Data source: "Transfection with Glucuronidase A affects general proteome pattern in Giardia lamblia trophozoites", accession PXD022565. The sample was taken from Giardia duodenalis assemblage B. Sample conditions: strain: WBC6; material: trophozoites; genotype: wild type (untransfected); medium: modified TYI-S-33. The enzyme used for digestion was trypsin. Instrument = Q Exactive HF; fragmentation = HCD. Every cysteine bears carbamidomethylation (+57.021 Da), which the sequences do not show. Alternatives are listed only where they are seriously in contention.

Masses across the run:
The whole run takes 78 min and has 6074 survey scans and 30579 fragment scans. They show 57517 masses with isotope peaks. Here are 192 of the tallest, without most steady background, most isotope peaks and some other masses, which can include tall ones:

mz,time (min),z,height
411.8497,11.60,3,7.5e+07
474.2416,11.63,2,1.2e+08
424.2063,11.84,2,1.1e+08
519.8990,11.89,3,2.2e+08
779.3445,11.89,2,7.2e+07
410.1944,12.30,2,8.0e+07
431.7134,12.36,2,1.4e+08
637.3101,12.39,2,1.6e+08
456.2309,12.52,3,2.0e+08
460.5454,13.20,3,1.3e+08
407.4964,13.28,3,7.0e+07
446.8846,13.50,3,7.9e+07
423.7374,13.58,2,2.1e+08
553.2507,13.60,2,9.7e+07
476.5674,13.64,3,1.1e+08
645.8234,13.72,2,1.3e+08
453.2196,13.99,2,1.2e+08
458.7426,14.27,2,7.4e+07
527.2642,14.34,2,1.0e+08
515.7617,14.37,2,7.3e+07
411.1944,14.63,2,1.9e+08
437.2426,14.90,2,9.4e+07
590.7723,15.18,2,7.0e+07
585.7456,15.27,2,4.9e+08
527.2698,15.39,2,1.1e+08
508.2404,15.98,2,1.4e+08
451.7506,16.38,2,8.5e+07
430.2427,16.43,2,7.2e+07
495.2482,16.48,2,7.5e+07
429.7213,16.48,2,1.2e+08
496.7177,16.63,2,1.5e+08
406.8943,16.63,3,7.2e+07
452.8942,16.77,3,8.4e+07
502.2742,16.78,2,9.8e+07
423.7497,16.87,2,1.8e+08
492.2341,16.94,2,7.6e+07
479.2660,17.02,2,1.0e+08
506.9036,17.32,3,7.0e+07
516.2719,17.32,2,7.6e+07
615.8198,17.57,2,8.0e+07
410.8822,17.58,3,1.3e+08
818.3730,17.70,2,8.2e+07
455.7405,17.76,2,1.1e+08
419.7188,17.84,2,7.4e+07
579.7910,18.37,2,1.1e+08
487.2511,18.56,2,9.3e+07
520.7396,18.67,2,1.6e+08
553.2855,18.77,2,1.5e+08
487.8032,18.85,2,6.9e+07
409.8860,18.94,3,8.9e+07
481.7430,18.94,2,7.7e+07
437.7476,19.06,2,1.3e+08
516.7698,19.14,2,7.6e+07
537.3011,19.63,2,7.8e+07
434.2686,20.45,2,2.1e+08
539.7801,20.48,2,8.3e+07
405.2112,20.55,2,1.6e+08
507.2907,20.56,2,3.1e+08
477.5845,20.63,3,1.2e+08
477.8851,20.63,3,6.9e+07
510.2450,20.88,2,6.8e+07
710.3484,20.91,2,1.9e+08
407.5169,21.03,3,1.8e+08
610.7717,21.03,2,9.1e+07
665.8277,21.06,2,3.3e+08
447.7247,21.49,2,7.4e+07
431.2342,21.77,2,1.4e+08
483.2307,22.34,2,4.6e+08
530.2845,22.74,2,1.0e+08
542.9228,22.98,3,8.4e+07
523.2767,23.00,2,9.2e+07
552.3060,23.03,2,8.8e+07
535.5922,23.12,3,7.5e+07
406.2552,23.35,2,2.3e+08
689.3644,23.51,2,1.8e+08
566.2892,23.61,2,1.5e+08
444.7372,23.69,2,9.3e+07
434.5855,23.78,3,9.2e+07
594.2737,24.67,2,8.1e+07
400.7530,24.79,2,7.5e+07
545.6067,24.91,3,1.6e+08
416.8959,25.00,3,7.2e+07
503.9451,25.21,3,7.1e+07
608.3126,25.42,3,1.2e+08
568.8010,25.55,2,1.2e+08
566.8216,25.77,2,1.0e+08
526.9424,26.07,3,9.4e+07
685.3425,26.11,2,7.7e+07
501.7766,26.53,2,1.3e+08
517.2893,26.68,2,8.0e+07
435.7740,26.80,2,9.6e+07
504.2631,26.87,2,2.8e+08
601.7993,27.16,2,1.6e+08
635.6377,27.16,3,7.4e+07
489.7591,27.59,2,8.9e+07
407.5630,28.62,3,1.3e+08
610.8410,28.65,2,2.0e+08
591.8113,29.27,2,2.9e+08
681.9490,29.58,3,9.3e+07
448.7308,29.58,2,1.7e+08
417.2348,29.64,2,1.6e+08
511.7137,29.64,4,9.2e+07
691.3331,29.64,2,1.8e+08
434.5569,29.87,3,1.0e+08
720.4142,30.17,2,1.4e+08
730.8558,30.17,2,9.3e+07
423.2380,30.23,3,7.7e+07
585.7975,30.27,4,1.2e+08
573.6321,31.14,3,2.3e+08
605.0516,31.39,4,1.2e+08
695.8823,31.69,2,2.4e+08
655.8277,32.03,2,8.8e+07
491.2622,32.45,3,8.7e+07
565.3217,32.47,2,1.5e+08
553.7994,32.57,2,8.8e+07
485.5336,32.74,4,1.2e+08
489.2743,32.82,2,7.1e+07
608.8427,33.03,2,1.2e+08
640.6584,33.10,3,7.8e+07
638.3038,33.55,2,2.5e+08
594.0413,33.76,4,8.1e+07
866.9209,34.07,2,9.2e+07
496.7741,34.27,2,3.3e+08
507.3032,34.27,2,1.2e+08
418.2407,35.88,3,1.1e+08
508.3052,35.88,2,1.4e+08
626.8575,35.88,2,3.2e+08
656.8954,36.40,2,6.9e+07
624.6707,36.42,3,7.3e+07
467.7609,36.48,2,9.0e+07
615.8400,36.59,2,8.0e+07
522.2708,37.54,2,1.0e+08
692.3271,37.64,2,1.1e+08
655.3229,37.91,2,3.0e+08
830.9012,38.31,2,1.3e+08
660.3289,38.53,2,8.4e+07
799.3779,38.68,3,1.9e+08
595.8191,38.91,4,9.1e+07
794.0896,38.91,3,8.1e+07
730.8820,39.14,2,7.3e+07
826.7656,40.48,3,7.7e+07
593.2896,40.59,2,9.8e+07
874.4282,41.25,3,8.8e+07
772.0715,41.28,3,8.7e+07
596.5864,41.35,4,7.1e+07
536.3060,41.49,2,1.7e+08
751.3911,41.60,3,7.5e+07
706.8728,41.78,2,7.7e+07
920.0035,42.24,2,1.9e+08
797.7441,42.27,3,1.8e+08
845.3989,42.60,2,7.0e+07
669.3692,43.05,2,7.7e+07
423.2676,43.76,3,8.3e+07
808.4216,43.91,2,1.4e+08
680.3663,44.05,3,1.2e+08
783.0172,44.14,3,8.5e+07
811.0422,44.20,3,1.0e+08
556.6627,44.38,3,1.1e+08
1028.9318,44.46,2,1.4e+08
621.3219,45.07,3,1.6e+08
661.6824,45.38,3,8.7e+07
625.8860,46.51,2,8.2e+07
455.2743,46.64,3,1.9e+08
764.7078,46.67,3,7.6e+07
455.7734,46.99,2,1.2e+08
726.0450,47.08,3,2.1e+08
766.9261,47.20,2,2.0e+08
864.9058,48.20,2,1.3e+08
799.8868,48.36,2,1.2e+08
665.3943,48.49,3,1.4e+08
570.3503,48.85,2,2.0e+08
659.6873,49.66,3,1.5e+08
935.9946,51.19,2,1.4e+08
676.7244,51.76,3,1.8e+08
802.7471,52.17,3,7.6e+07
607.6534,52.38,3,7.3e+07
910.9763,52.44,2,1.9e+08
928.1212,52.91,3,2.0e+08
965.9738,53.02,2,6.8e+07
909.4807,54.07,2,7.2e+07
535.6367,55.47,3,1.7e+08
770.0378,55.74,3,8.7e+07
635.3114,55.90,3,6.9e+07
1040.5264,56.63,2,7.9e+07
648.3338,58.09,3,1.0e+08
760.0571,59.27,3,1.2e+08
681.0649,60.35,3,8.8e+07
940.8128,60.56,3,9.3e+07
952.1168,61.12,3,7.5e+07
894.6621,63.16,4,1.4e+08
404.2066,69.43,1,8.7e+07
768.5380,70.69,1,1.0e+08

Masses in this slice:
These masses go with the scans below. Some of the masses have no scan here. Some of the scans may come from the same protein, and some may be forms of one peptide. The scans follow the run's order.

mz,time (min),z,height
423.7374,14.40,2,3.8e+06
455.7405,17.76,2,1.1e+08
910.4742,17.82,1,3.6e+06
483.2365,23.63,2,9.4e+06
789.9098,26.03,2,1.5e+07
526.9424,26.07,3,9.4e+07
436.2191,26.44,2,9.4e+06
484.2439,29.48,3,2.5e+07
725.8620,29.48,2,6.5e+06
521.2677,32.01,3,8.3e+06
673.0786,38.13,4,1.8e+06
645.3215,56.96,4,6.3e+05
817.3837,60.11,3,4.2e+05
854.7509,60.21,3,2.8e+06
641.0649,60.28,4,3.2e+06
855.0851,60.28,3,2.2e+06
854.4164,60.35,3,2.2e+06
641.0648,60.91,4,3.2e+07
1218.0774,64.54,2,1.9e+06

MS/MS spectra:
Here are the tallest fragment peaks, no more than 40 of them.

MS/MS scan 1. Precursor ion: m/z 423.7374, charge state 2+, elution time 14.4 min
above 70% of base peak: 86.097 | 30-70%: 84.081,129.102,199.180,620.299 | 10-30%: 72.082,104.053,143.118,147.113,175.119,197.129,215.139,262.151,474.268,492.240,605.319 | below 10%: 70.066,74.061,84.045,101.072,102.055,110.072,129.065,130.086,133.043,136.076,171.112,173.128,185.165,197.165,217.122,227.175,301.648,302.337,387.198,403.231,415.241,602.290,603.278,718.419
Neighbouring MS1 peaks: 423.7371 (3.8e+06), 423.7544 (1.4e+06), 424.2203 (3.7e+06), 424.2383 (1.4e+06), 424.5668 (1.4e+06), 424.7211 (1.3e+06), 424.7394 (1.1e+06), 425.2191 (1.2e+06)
Identified fragments: 74.061 = immonium T, 84.045 = immonium E-H2O, 86.097 = immonium L/I, 101.072 = immonium Q, 102.055 = immonium E, 175.119 = y1, 199.180 = a2, 227.175 = b2, 262.151 = y2, 301.648 = y5-H2O^2, 492.240 = y4, 602.290 = y5-H2O, 603.278 = y5-NH3, 620.299 = y5
Peptide call: LIQTESR (confidence 98%)
Protein: Beta-giardin (QR46_3382, A0A132NR71)

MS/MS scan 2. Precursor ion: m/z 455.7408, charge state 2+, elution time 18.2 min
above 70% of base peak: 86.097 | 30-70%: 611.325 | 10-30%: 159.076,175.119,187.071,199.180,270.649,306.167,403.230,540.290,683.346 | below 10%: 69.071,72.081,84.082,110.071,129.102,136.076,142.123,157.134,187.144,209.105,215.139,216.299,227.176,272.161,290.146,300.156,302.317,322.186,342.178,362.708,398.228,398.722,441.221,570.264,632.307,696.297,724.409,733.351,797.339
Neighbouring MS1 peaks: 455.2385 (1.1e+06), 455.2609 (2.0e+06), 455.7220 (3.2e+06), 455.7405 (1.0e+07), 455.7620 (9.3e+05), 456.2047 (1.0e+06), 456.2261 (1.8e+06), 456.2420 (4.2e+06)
Identified fragments: 86.097 = immonium L/I, 110.071 = immonium H, 159.076 = a2, 175.119 = y1, 187.071 = b2, 209.105 = internal AH, 270.649 = y4^2, 272.161 = a3, 290.146 = y2, 300.156 = b3, 306.167 = y5^2, 322.186 = internal IAH, 362.708 = y6^2, 398.228 = y7^2, 403.230 = y3, 540.290 = y4, 611.325 = y5, 724.409 = y6
Peptide call: DAIAHLDR (confidence 99%)
Protein: Beta-giardin (QR46_3382, A0A132NR71)

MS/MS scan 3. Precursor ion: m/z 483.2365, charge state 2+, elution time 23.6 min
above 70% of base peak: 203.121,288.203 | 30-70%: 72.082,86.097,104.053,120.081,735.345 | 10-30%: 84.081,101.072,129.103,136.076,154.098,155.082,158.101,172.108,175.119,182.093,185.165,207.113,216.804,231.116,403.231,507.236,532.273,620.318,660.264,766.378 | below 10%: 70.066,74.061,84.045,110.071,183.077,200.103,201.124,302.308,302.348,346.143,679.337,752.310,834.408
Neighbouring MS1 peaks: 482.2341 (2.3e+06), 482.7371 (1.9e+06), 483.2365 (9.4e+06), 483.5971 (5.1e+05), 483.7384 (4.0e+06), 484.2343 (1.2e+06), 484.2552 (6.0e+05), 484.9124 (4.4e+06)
Identified fragments: 84.045 = immonium E-H2O, 86.097 = immonium L/I, 101.072 = a1, 120.081 = immonium F, 172.108 = a2, 175.119 = y1, 182.093 = b2-H2O, 183.077 = b2-NH3, 200.103 = b2, 288.203 = y2, 403.231 = y3, 532.273 = y4, 660.264 = b6-H2O, 679.337 = y5, 766.378 = y6
Peptide call: QASFEDIR (confidence 99%)
Protein: Beta-giardin (QR46_3382, A0A132NR71)

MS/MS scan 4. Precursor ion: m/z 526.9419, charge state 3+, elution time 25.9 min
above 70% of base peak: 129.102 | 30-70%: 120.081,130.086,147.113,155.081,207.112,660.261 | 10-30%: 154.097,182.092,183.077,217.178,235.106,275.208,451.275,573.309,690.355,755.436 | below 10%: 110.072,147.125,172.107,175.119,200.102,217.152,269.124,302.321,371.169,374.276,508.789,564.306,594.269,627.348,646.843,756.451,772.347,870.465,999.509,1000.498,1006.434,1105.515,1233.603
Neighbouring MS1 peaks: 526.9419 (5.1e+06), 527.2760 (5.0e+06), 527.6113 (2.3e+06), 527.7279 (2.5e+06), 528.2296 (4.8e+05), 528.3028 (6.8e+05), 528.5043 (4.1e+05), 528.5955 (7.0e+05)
Identified fragments: 120.081 = immonium F, 129.102 = y1-H2O, 130.086 = y1-NH3, 147.113 = y1, 172.107 = a2, 182.092 = b2-H2O, 183.077 = b2-NH3, 200.102 = b2, 207.112 = internal SF-CO, 235.106 = internal SF, 269.124 = b3-H2O, 275.208 = y2, 374.276 = y3, 451.275 = y7^2, 508.789 = y8^2, 564.306 = y9-H2O^2, 573.309 = y9^2, 594.269 = b10-H2O^2, 646.843 = y10^2, 660.261 = b6-H2O, 690.355 = y11^2
Peptide call: QASFEDIREEVKK (confidence 99%)
Protein: Beta-giardin (QR46_3382, A0A132NR71)

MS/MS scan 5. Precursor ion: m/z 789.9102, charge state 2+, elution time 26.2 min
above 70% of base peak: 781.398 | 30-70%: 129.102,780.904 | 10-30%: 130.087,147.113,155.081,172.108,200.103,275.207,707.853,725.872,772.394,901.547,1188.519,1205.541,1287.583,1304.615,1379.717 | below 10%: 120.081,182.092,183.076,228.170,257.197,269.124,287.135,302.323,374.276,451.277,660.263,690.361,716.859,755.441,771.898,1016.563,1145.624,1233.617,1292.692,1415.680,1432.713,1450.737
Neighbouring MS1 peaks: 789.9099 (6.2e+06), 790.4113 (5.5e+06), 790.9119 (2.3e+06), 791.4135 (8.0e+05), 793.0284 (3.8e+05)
Same neutral mass as scan 4, at another charge and at about the same time. Recurring here: scan 4's b2, y1, y2, y3, y7^2 and y11^2.
Identified fragments: 120.081 = immonium F, 129.102 = y1-H2O, 130.087 = y1-NH3, 147.113 = y1, 172.108 = a2, 182.092 = b2-H2O, 183.076 = b2-NH3, 200.103 = b2, 228.170 = internal VK, 257.197 = y2-H2O, 269.124 = b3-H2O, 275.207 = y2, 287.135 = b3, 374.276 = y3, 451.277 = y7^2, 660.263 = b6-H2O, 690.361 = y11^2, 707.853 = b12-H2O^2, 716.859 = b12^2, 725.872 = y12^2, 780.904 = precursor-H2O^2, 781.398 = precursor-NH3^2, 901.547 = y7, 1016.563 = y8, 1145.624 = y9, 1188.519 = b10-NH3, 1205.541 = b10, 1287.583 = b11-NH3, 1292.692 = y10, 1304.615 = b11, 1379.717 = y11, 1415.680 = b12-NH3, 1432.713 = b12, 1450.737 = y12
Peptide call: QASFEDIREEVKK (confidence 99%)
Protein: Beta-giardin (QR46_3382, A0A132NR71)

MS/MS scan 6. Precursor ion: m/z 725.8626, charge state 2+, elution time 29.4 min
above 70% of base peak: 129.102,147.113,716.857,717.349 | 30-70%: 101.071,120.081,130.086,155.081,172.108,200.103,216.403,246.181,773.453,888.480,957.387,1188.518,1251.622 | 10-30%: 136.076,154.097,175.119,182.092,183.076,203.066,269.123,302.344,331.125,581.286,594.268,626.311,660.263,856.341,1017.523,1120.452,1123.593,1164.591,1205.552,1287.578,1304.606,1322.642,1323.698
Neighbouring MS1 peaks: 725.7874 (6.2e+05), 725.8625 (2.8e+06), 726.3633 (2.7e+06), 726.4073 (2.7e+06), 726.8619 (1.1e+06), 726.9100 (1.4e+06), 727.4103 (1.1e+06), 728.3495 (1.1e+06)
Relative to scan 4, this peptide measures about 128.09 Da lighter. Shared peaks include that scan's b2 and y1. Shifted by that mass, divided by the ion's charge: scan 4's y3 to 246.181 (y2 here), y11^2 to 626.311 (y10^2 here).
Identified fragments: 101.071 = a1, 120.081 = immonium F, 129.102 = y1-H2O, 130.086 = y1-NH3, 147.113 = y1, 172.108 = a2, 182.092 = b2-H2O, 183.076 = b2-NH3, 200.103 = b2, 246.181 = y2, 269.123 = b3-H2O, 594.268 = b10-H2O^2, 626.311 = y10^2, 660.263 = b6-H2O, 716.857 = precursor-H2O^2, 717.349 = precursor-NH3^2, 773.453 = y6, 888.480 = y7, 1017.523 = y8, 1164.591 = y9, 1188.518 = b10-NH3, 1205.552 = b10, 1251.622 = y10, 1287.578 = b11-NH3, 1304.606 = b11, 1322.642 = y11
Peptide call: QASFEDIREEVK (confidence 99%)
Protein: Beta-giardin (QR46_3382, A0A132NR71)
Apparently also in the isolation window: SDQYTCDFCVR, 2+, precursor 725.79. Ions: 175.119 = y1, 203.066 = b2, 331.125 = b3, 581.286 = y4, 856.341 = y6, 957.387 = y7, 1120.452 = y8

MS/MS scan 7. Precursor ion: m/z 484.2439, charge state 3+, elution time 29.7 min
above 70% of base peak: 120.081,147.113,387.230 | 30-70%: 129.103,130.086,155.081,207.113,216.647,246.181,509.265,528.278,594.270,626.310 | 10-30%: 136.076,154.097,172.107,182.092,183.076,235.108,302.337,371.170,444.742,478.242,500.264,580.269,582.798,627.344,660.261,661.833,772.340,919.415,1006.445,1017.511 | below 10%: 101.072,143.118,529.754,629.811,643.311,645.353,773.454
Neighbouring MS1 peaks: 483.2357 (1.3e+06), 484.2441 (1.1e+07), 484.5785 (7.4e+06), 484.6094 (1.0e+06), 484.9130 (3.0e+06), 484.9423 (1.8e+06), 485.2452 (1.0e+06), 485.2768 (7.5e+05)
The same neutral mass as scan 6, in a different charge state and at about the same time. Recurring here: that scan's y1, y2, y6, y8 and y10^2.
Identified fragments: 101.072 = a1, 120.081 = immonium F, 129.103 = y1-H2O, 130.086 = y1-NH3, 147.113 = y1, 172.107 = a2, 182.092 = b2-H2O, 183.076 = b2-NH3, 207.113 = internal SF-CO, 235.108 = internal SF, 246.181 = y2, 387.230 = y6^2, 444.742 = y7^2, 478.242 = precursor-H2O^3, 500.264 = y8-H2O^2, 509.265 = y8^2, 528.278 = internal IREE, 529.754 = b9-H2O^2, 582.798 = y9^2, 594.270 = b10-H2O^2, 626.310 = y10^2, 660.261 = b6-H2O, 661.833 = y11^2, 773.454 = y6, 1017.511 = y8
Peptide call: QASFEDIREEVK (confidence 99%)
Protein: Beta-giardin (QR46_3382, A0A132NR71)

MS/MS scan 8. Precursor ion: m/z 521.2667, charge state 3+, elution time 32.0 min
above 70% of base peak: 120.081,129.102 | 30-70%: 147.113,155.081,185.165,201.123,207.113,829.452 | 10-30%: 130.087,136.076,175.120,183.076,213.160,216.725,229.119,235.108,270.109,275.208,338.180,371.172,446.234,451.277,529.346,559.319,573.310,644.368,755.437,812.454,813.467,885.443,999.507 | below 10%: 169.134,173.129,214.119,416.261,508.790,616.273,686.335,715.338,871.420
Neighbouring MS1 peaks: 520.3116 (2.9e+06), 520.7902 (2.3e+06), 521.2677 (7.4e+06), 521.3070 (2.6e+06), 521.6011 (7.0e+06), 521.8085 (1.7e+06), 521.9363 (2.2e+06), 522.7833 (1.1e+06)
Compared with scan 4, the neutral mass is about 17.03 Da lighter. Recurring here: that scan's y1, y2, y7^2, y8^2 and y9^2. Moved by the same mass: that scan's b2 to 183.076.
Identified fragments: 120.081 = immonium F, 129.102 = y1-H2O, 130.087 = y1-NH3, 147.113 = y1, 155.081 = a2, 183.076 = b2, 270.109 = b3, 275.208 = y2, 451.277 = y7^2, 508.790 = y8^2, 573.310 = y9^2
Peptide call: (pyro)-QASFEDIREEVKK (confidence 99%)
Protein: Beta-giardin (QR46_3382, A0A132NR71)
Apparently also in the isolation window: GVGLVYDYR, 2+, precursor 521.27. Ions: 175.120 = y1, 214.119 = b3, 338.180 = y2, 616.273 = y4, 715.338 = y5, 885.443 = y7

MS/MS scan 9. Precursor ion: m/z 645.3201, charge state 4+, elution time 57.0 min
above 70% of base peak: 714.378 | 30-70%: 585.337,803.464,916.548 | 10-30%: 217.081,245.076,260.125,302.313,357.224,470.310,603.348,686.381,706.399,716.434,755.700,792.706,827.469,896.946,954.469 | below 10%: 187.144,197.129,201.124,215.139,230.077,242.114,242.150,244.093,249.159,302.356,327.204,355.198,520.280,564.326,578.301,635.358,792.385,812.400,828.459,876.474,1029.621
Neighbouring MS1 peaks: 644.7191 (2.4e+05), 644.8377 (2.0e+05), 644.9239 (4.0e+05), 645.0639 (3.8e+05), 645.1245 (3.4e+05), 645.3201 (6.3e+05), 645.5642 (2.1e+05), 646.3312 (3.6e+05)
Identified fragments: 564.326 = y4, 635.358 = y5, 706.399 = y6, 954.469 = y8
Peptide call: SADNMYLTIKEEIDTM(ox)AANFRK selected as M+1 (confidence 55%); SADNM(ox)YLTIKEEIDTMAANFRK selected as M+1 (confidence 5%)
Positional isomers that this scan does not fully resolve.
Protein: Beta-giardin (QR46_3382, A0A132NR71), if the peptide is right

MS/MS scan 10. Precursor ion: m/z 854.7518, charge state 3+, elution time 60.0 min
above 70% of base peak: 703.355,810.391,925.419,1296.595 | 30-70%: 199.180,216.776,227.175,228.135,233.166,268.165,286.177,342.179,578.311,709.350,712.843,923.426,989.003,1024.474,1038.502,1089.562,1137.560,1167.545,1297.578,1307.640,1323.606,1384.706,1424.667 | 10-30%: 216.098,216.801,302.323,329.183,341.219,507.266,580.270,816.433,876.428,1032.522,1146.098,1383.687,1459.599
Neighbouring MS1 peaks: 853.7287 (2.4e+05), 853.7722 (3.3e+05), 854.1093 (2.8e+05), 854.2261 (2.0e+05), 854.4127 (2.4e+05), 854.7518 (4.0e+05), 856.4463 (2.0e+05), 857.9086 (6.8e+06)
Identified fragments: 507.266 = y4, 709.350 = y6, 712.843 = y12^2, 810.391 = y7, 876.428 = b15^2, 923.426 = b8, 925.419 = y8, 1024.474 = b9, 1038.502 = y9, 1137.560 = b10, 1167.545 = y10, 1296.595 = y11
Peptide call: KSADNMYLTIKEEIDTMAANFR selected as M+1 (confidence 90%)
Protein: Beta-giardin (QR46_3382, A0A132NR71)

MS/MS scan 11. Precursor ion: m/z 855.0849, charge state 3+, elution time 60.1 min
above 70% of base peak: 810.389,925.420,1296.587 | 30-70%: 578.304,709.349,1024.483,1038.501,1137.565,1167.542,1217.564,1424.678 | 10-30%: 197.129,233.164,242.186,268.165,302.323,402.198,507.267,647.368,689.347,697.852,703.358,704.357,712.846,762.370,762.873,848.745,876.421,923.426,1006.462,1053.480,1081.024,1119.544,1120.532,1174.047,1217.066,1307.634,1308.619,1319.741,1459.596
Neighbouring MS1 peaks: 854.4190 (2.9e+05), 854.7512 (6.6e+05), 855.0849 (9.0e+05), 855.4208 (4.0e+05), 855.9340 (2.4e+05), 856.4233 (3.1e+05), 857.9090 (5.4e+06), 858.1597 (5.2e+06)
Identified fragments: 242.186 = internal IK, 402.198 = b4, 507.267 = y4, 578.304 = y5, 689.347 = b12-NH3^2, 697.852 = b12^2, 709.349 = y6, 712.846 = y12^2, 762.370 = b13^2, 762.873 = b13^2+i, 810.389 = y7, 848.745 = precursor-NH3^3, 876.421 = b15^2, 923.426 = b8, 925.420 = y8, 1006.462 = b9-H2O, 1024.483 = b9, 1038.501 = y9, 1119.544 = b10-H2O, 1120.532 = b20^2, 1137.565 = b10, 1167.542 = y10, 1217.066 = y21^2, 1217.564 = y21^2+i, 1296.587 = y11, 1424.678 = y12
Peptide call: KSADNMYLTIKEEIDTMAANFR selected as M+2 (confidence 99%)
Protein: Beta-giardin (QR46_3382, A0A132NR71)

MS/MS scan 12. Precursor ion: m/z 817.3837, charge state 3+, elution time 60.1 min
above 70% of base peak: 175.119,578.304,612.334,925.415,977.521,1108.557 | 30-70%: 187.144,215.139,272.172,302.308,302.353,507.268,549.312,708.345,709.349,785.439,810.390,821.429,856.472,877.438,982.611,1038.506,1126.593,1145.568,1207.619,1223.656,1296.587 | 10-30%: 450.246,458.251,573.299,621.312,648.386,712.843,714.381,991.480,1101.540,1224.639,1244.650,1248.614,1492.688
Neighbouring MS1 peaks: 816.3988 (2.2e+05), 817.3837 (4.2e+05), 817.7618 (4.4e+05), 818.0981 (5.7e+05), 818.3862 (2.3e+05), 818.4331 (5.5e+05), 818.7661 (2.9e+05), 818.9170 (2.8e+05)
Identified fragments: 175.119 = y1, 507.268 = y4, 578.304 = y5, 709.349 = y6, 712.843 = y12^2, 810.390 = y7, 925.415 = y8, 1038.506 = y9, 1296.587 = y11
Peptide call: SADDM(ox)YLTIKEEIDTMAANFR (confidence 50%); SADNM(ox)YLTIKEEIDTMAANFR selected as M+1 (confidence 40%)
Another sequence also explains some of the peaks.
Protein: Beta-giardin (QR46_3382, A0A132NR71) (or a close relative), if the peptide is right

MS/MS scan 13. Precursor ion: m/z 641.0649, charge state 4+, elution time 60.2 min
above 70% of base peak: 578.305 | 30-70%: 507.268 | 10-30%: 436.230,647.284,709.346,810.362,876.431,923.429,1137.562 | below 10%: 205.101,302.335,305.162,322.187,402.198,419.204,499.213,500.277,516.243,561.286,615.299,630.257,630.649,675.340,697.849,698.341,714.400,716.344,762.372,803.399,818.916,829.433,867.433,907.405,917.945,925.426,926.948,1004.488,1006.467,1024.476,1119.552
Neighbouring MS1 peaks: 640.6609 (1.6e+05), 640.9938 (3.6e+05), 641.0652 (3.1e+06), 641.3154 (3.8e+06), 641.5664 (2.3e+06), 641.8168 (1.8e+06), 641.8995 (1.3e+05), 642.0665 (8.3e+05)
Identified fragments: 305.162 = y2-NH3, 322.187 = y2, 402.198 = b4, 419.204 = y3-NH3, 436.230 = y3, 499.213 = b5-NH3, 507.268 = y4, 516.243 = b5, 578.305 = y5, 630.257 = b6-NH3, 647.284 = b6, 697.849 = b12^2, 709.346 = y6, 762.372 = b13^2, 818.916 = b14^2, 876.431 = b15^2, 907.405 = y8-H2O, 917.945 = b16-H2O^2, 923.429 = b8, 925.426 = y8, 926.948 = b16^2, 1006.467 = b9-H2O, 1024.476 = b9, 1119.552 = b10-H2O, 1137.562 = b10
Peptide call: KSADNMYLTIKEEIDTMAANFR (confidence 99%)
Protein: Beta-giardin (QR46_3382, A0A132NR71)

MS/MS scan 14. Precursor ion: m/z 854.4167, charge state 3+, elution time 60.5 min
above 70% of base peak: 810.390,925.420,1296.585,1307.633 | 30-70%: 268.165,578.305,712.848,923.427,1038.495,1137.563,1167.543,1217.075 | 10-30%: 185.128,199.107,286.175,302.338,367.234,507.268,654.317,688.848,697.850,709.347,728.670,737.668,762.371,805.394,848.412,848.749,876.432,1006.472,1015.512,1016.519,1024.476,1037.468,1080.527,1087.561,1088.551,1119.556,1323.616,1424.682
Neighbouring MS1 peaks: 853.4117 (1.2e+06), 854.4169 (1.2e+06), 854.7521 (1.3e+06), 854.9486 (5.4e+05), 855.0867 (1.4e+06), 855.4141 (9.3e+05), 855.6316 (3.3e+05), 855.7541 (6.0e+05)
Same neutral mass as scan 13, in a different charge state and at about the same time. The peaks in common include scan 13's b10, b12^2, b13^2, b15^2, y4, y5, y6 and y8.
Identified fragments: 199.107 = b2-NH3, 507.268 = y4, 578.305 = y5, 688.848 = b12-H2O^2, 697.850 = b12^2, 709.347 = y6, 712.848 = y12^2, 762.371 = b13^2, 810.390 = y7, 848.412 = precursor-H2O^3, 848.749 = precursor-NH3^3, 876.432 = b15^2, 923.427 = b8, 925.420 = y8, 1006.472 = b9-H2O, 1024.476 = b9, 1038.495 = y9, 1080.527 = y18^2, 1119.556 = b10-H2O, 1137.563 = b10, 1167.543 = y10, 1217.075 = y21^2, 1296.585 = y11, 1424.682 = y12
Peptide call: KSADNMYLTIKEEIDTMAANFR (confidence 99%)
Protein: Beta-giardin (QR46_3382, A0A132NR71)

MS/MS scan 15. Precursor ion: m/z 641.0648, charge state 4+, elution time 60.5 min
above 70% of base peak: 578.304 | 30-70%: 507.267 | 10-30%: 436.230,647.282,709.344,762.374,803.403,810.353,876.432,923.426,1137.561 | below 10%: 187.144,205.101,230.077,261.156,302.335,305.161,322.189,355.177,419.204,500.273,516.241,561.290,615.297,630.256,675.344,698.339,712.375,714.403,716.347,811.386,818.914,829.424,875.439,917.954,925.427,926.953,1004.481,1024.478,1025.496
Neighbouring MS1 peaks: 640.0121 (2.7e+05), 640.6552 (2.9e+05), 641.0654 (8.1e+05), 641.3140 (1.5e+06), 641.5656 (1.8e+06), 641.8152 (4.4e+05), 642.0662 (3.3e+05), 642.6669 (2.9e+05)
The same precursor as scan 13 and at about the same time. The peaks in common include scan 13's b15^2, b16^2, y2, y3, y4, y5, y6 and y8.
Identified fragments: 230.077 = internal DN, 305.161 = y2-NH3, 322.189 = y2, 355.177 = y6^2, 419.204 = y3-NH3, 436.230 = y3, 500.273 = internal IKEE, 507.267 = y4, 516.241 = b5, 578.304 = y5, 630.256 = b6-NH3, 647.282 = b6, 709.344 = y6, 762.374 = b13^2, 818.914 = b14^2, 876.432 = b15^2, 917.954 = b16-H2O^2, 923.426 = b8, 925.427 = y8, 926.953 = b16^2, 1024.478 = b9, 1137.561 = b10
Peptide call: KSADNMYLTIKEEIDTMAANFR (confidence 99%)
Protein: Beta-giardin (QR46_3382, A0A132NR71)

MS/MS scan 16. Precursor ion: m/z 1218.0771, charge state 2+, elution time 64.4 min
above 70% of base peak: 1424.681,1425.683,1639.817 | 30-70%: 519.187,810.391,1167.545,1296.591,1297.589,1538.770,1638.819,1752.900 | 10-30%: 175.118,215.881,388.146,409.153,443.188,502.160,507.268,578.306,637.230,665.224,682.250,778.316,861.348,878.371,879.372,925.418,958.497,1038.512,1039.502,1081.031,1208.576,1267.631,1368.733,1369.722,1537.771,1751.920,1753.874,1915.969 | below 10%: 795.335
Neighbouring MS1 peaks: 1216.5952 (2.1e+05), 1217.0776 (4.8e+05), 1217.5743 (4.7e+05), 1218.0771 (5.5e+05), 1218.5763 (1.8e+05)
Identified fragments: 175.118 = y1, 388.146 = b4, 409.153 = internal NMY, 502.160 = b5-NH3, 507.268 = y4, 519.187 = b5, 578.306 = y5, 665.224 = b6-NH3, 682.250 = b6, 778.316 = b7-NH3, 795.335 = b7, 810.391 = y7, 878.371 = b8-H2O, 879.372 = b8-H2O+i, 925.418 = y8, 1038.512 = y9, 1167.545 = y10, 1208.576 = precursor-NH3^2, 1296.591 = y11, 1297.589 = y11+i, 1424.681 = y12, 1425.683 = y12+i, 1537.771 = y13, 1538.770 = y13+i, 1638.819 = y14, 1639.817 = y14+i, 1751.920 = y15
Peptide call: SADNMYLTIKEEIDTMAANFR selected as M+2 (confidence 99%)
Protein: Beta-giardin (QR46_3382, A0A132NR71)

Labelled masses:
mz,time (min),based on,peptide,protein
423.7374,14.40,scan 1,LIQTESR,Beta-giardin (A0A132NR71)
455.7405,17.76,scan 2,DAIAHLDR,Beta-giardin (A0A132NR71)
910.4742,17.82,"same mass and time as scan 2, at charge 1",DAIAHLDR,Beta-giardin (A0A132NR71)
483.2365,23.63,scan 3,QASFEDIR,Beta-giardin (A0A132NR71)
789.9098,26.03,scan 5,QASFEDIREEVKK,Beta-giardin (A0A132NR71)
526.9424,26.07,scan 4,QASFEDIREEVKK,Beta-giardin (A0A132NR71)
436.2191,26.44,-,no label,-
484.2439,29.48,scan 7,QASFEDIREEVK,Beta-giardin (A0A132NR71)
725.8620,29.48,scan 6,QASFEDIREEVK,Beta-giardin (A0A132NR71)
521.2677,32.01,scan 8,(pyro)-QASFEDIREEVKK,Beta-giardin (A0A132NR71)
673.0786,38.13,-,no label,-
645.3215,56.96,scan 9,SADNMYLTIKEEIDTM(ox)AANFRK selected as M+1 (uncertain),"Beta-giardin (A0A132NR71), if the peptide is right"
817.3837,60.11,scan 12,SADDM(ox)YLTIKEEIDTMAANFR (only a guess),"Beta-giardin (A0A132NR71) (or a close relative), if the peptide is right"
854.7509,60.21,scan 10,KSADNMYLTIKEEIDTMAANFR selected as M+1,Beta-giardin (A0A132NR71)
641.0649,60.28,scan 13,KSADNMYLTIKEEIDTMAANFR,Beta-giardin (A0A132NR71)
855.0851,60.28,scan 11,KSADNMYLTIKEEIDTMAANFR selected as M+2,Beta-giardin (A0A132NR71)
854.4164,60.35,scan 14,KSADNMYLTIKEEIDTMAANFR,Beta-giardin (A0A132NR71)
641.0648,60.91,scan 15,KSADNMYLTIKEEIDTMAANFR,Beta-giardin (A0A132NR71)
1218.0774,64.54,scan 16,SADNMYLTIKEEIDTMAANFR selected as M+2,Beta-giardin (A0A132NR71)

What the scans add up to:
- Scans 1, 2, 3, 4, 5, 6, 7, 8, 10, 11, 13, 14, 15 and 16: 7 peptides of Beta-giardin (QR46_3382, A0A132NR71). These scans cover residues 74-88 and 91-124 of its 282 residues. Scans 9 and 12 may belong here too.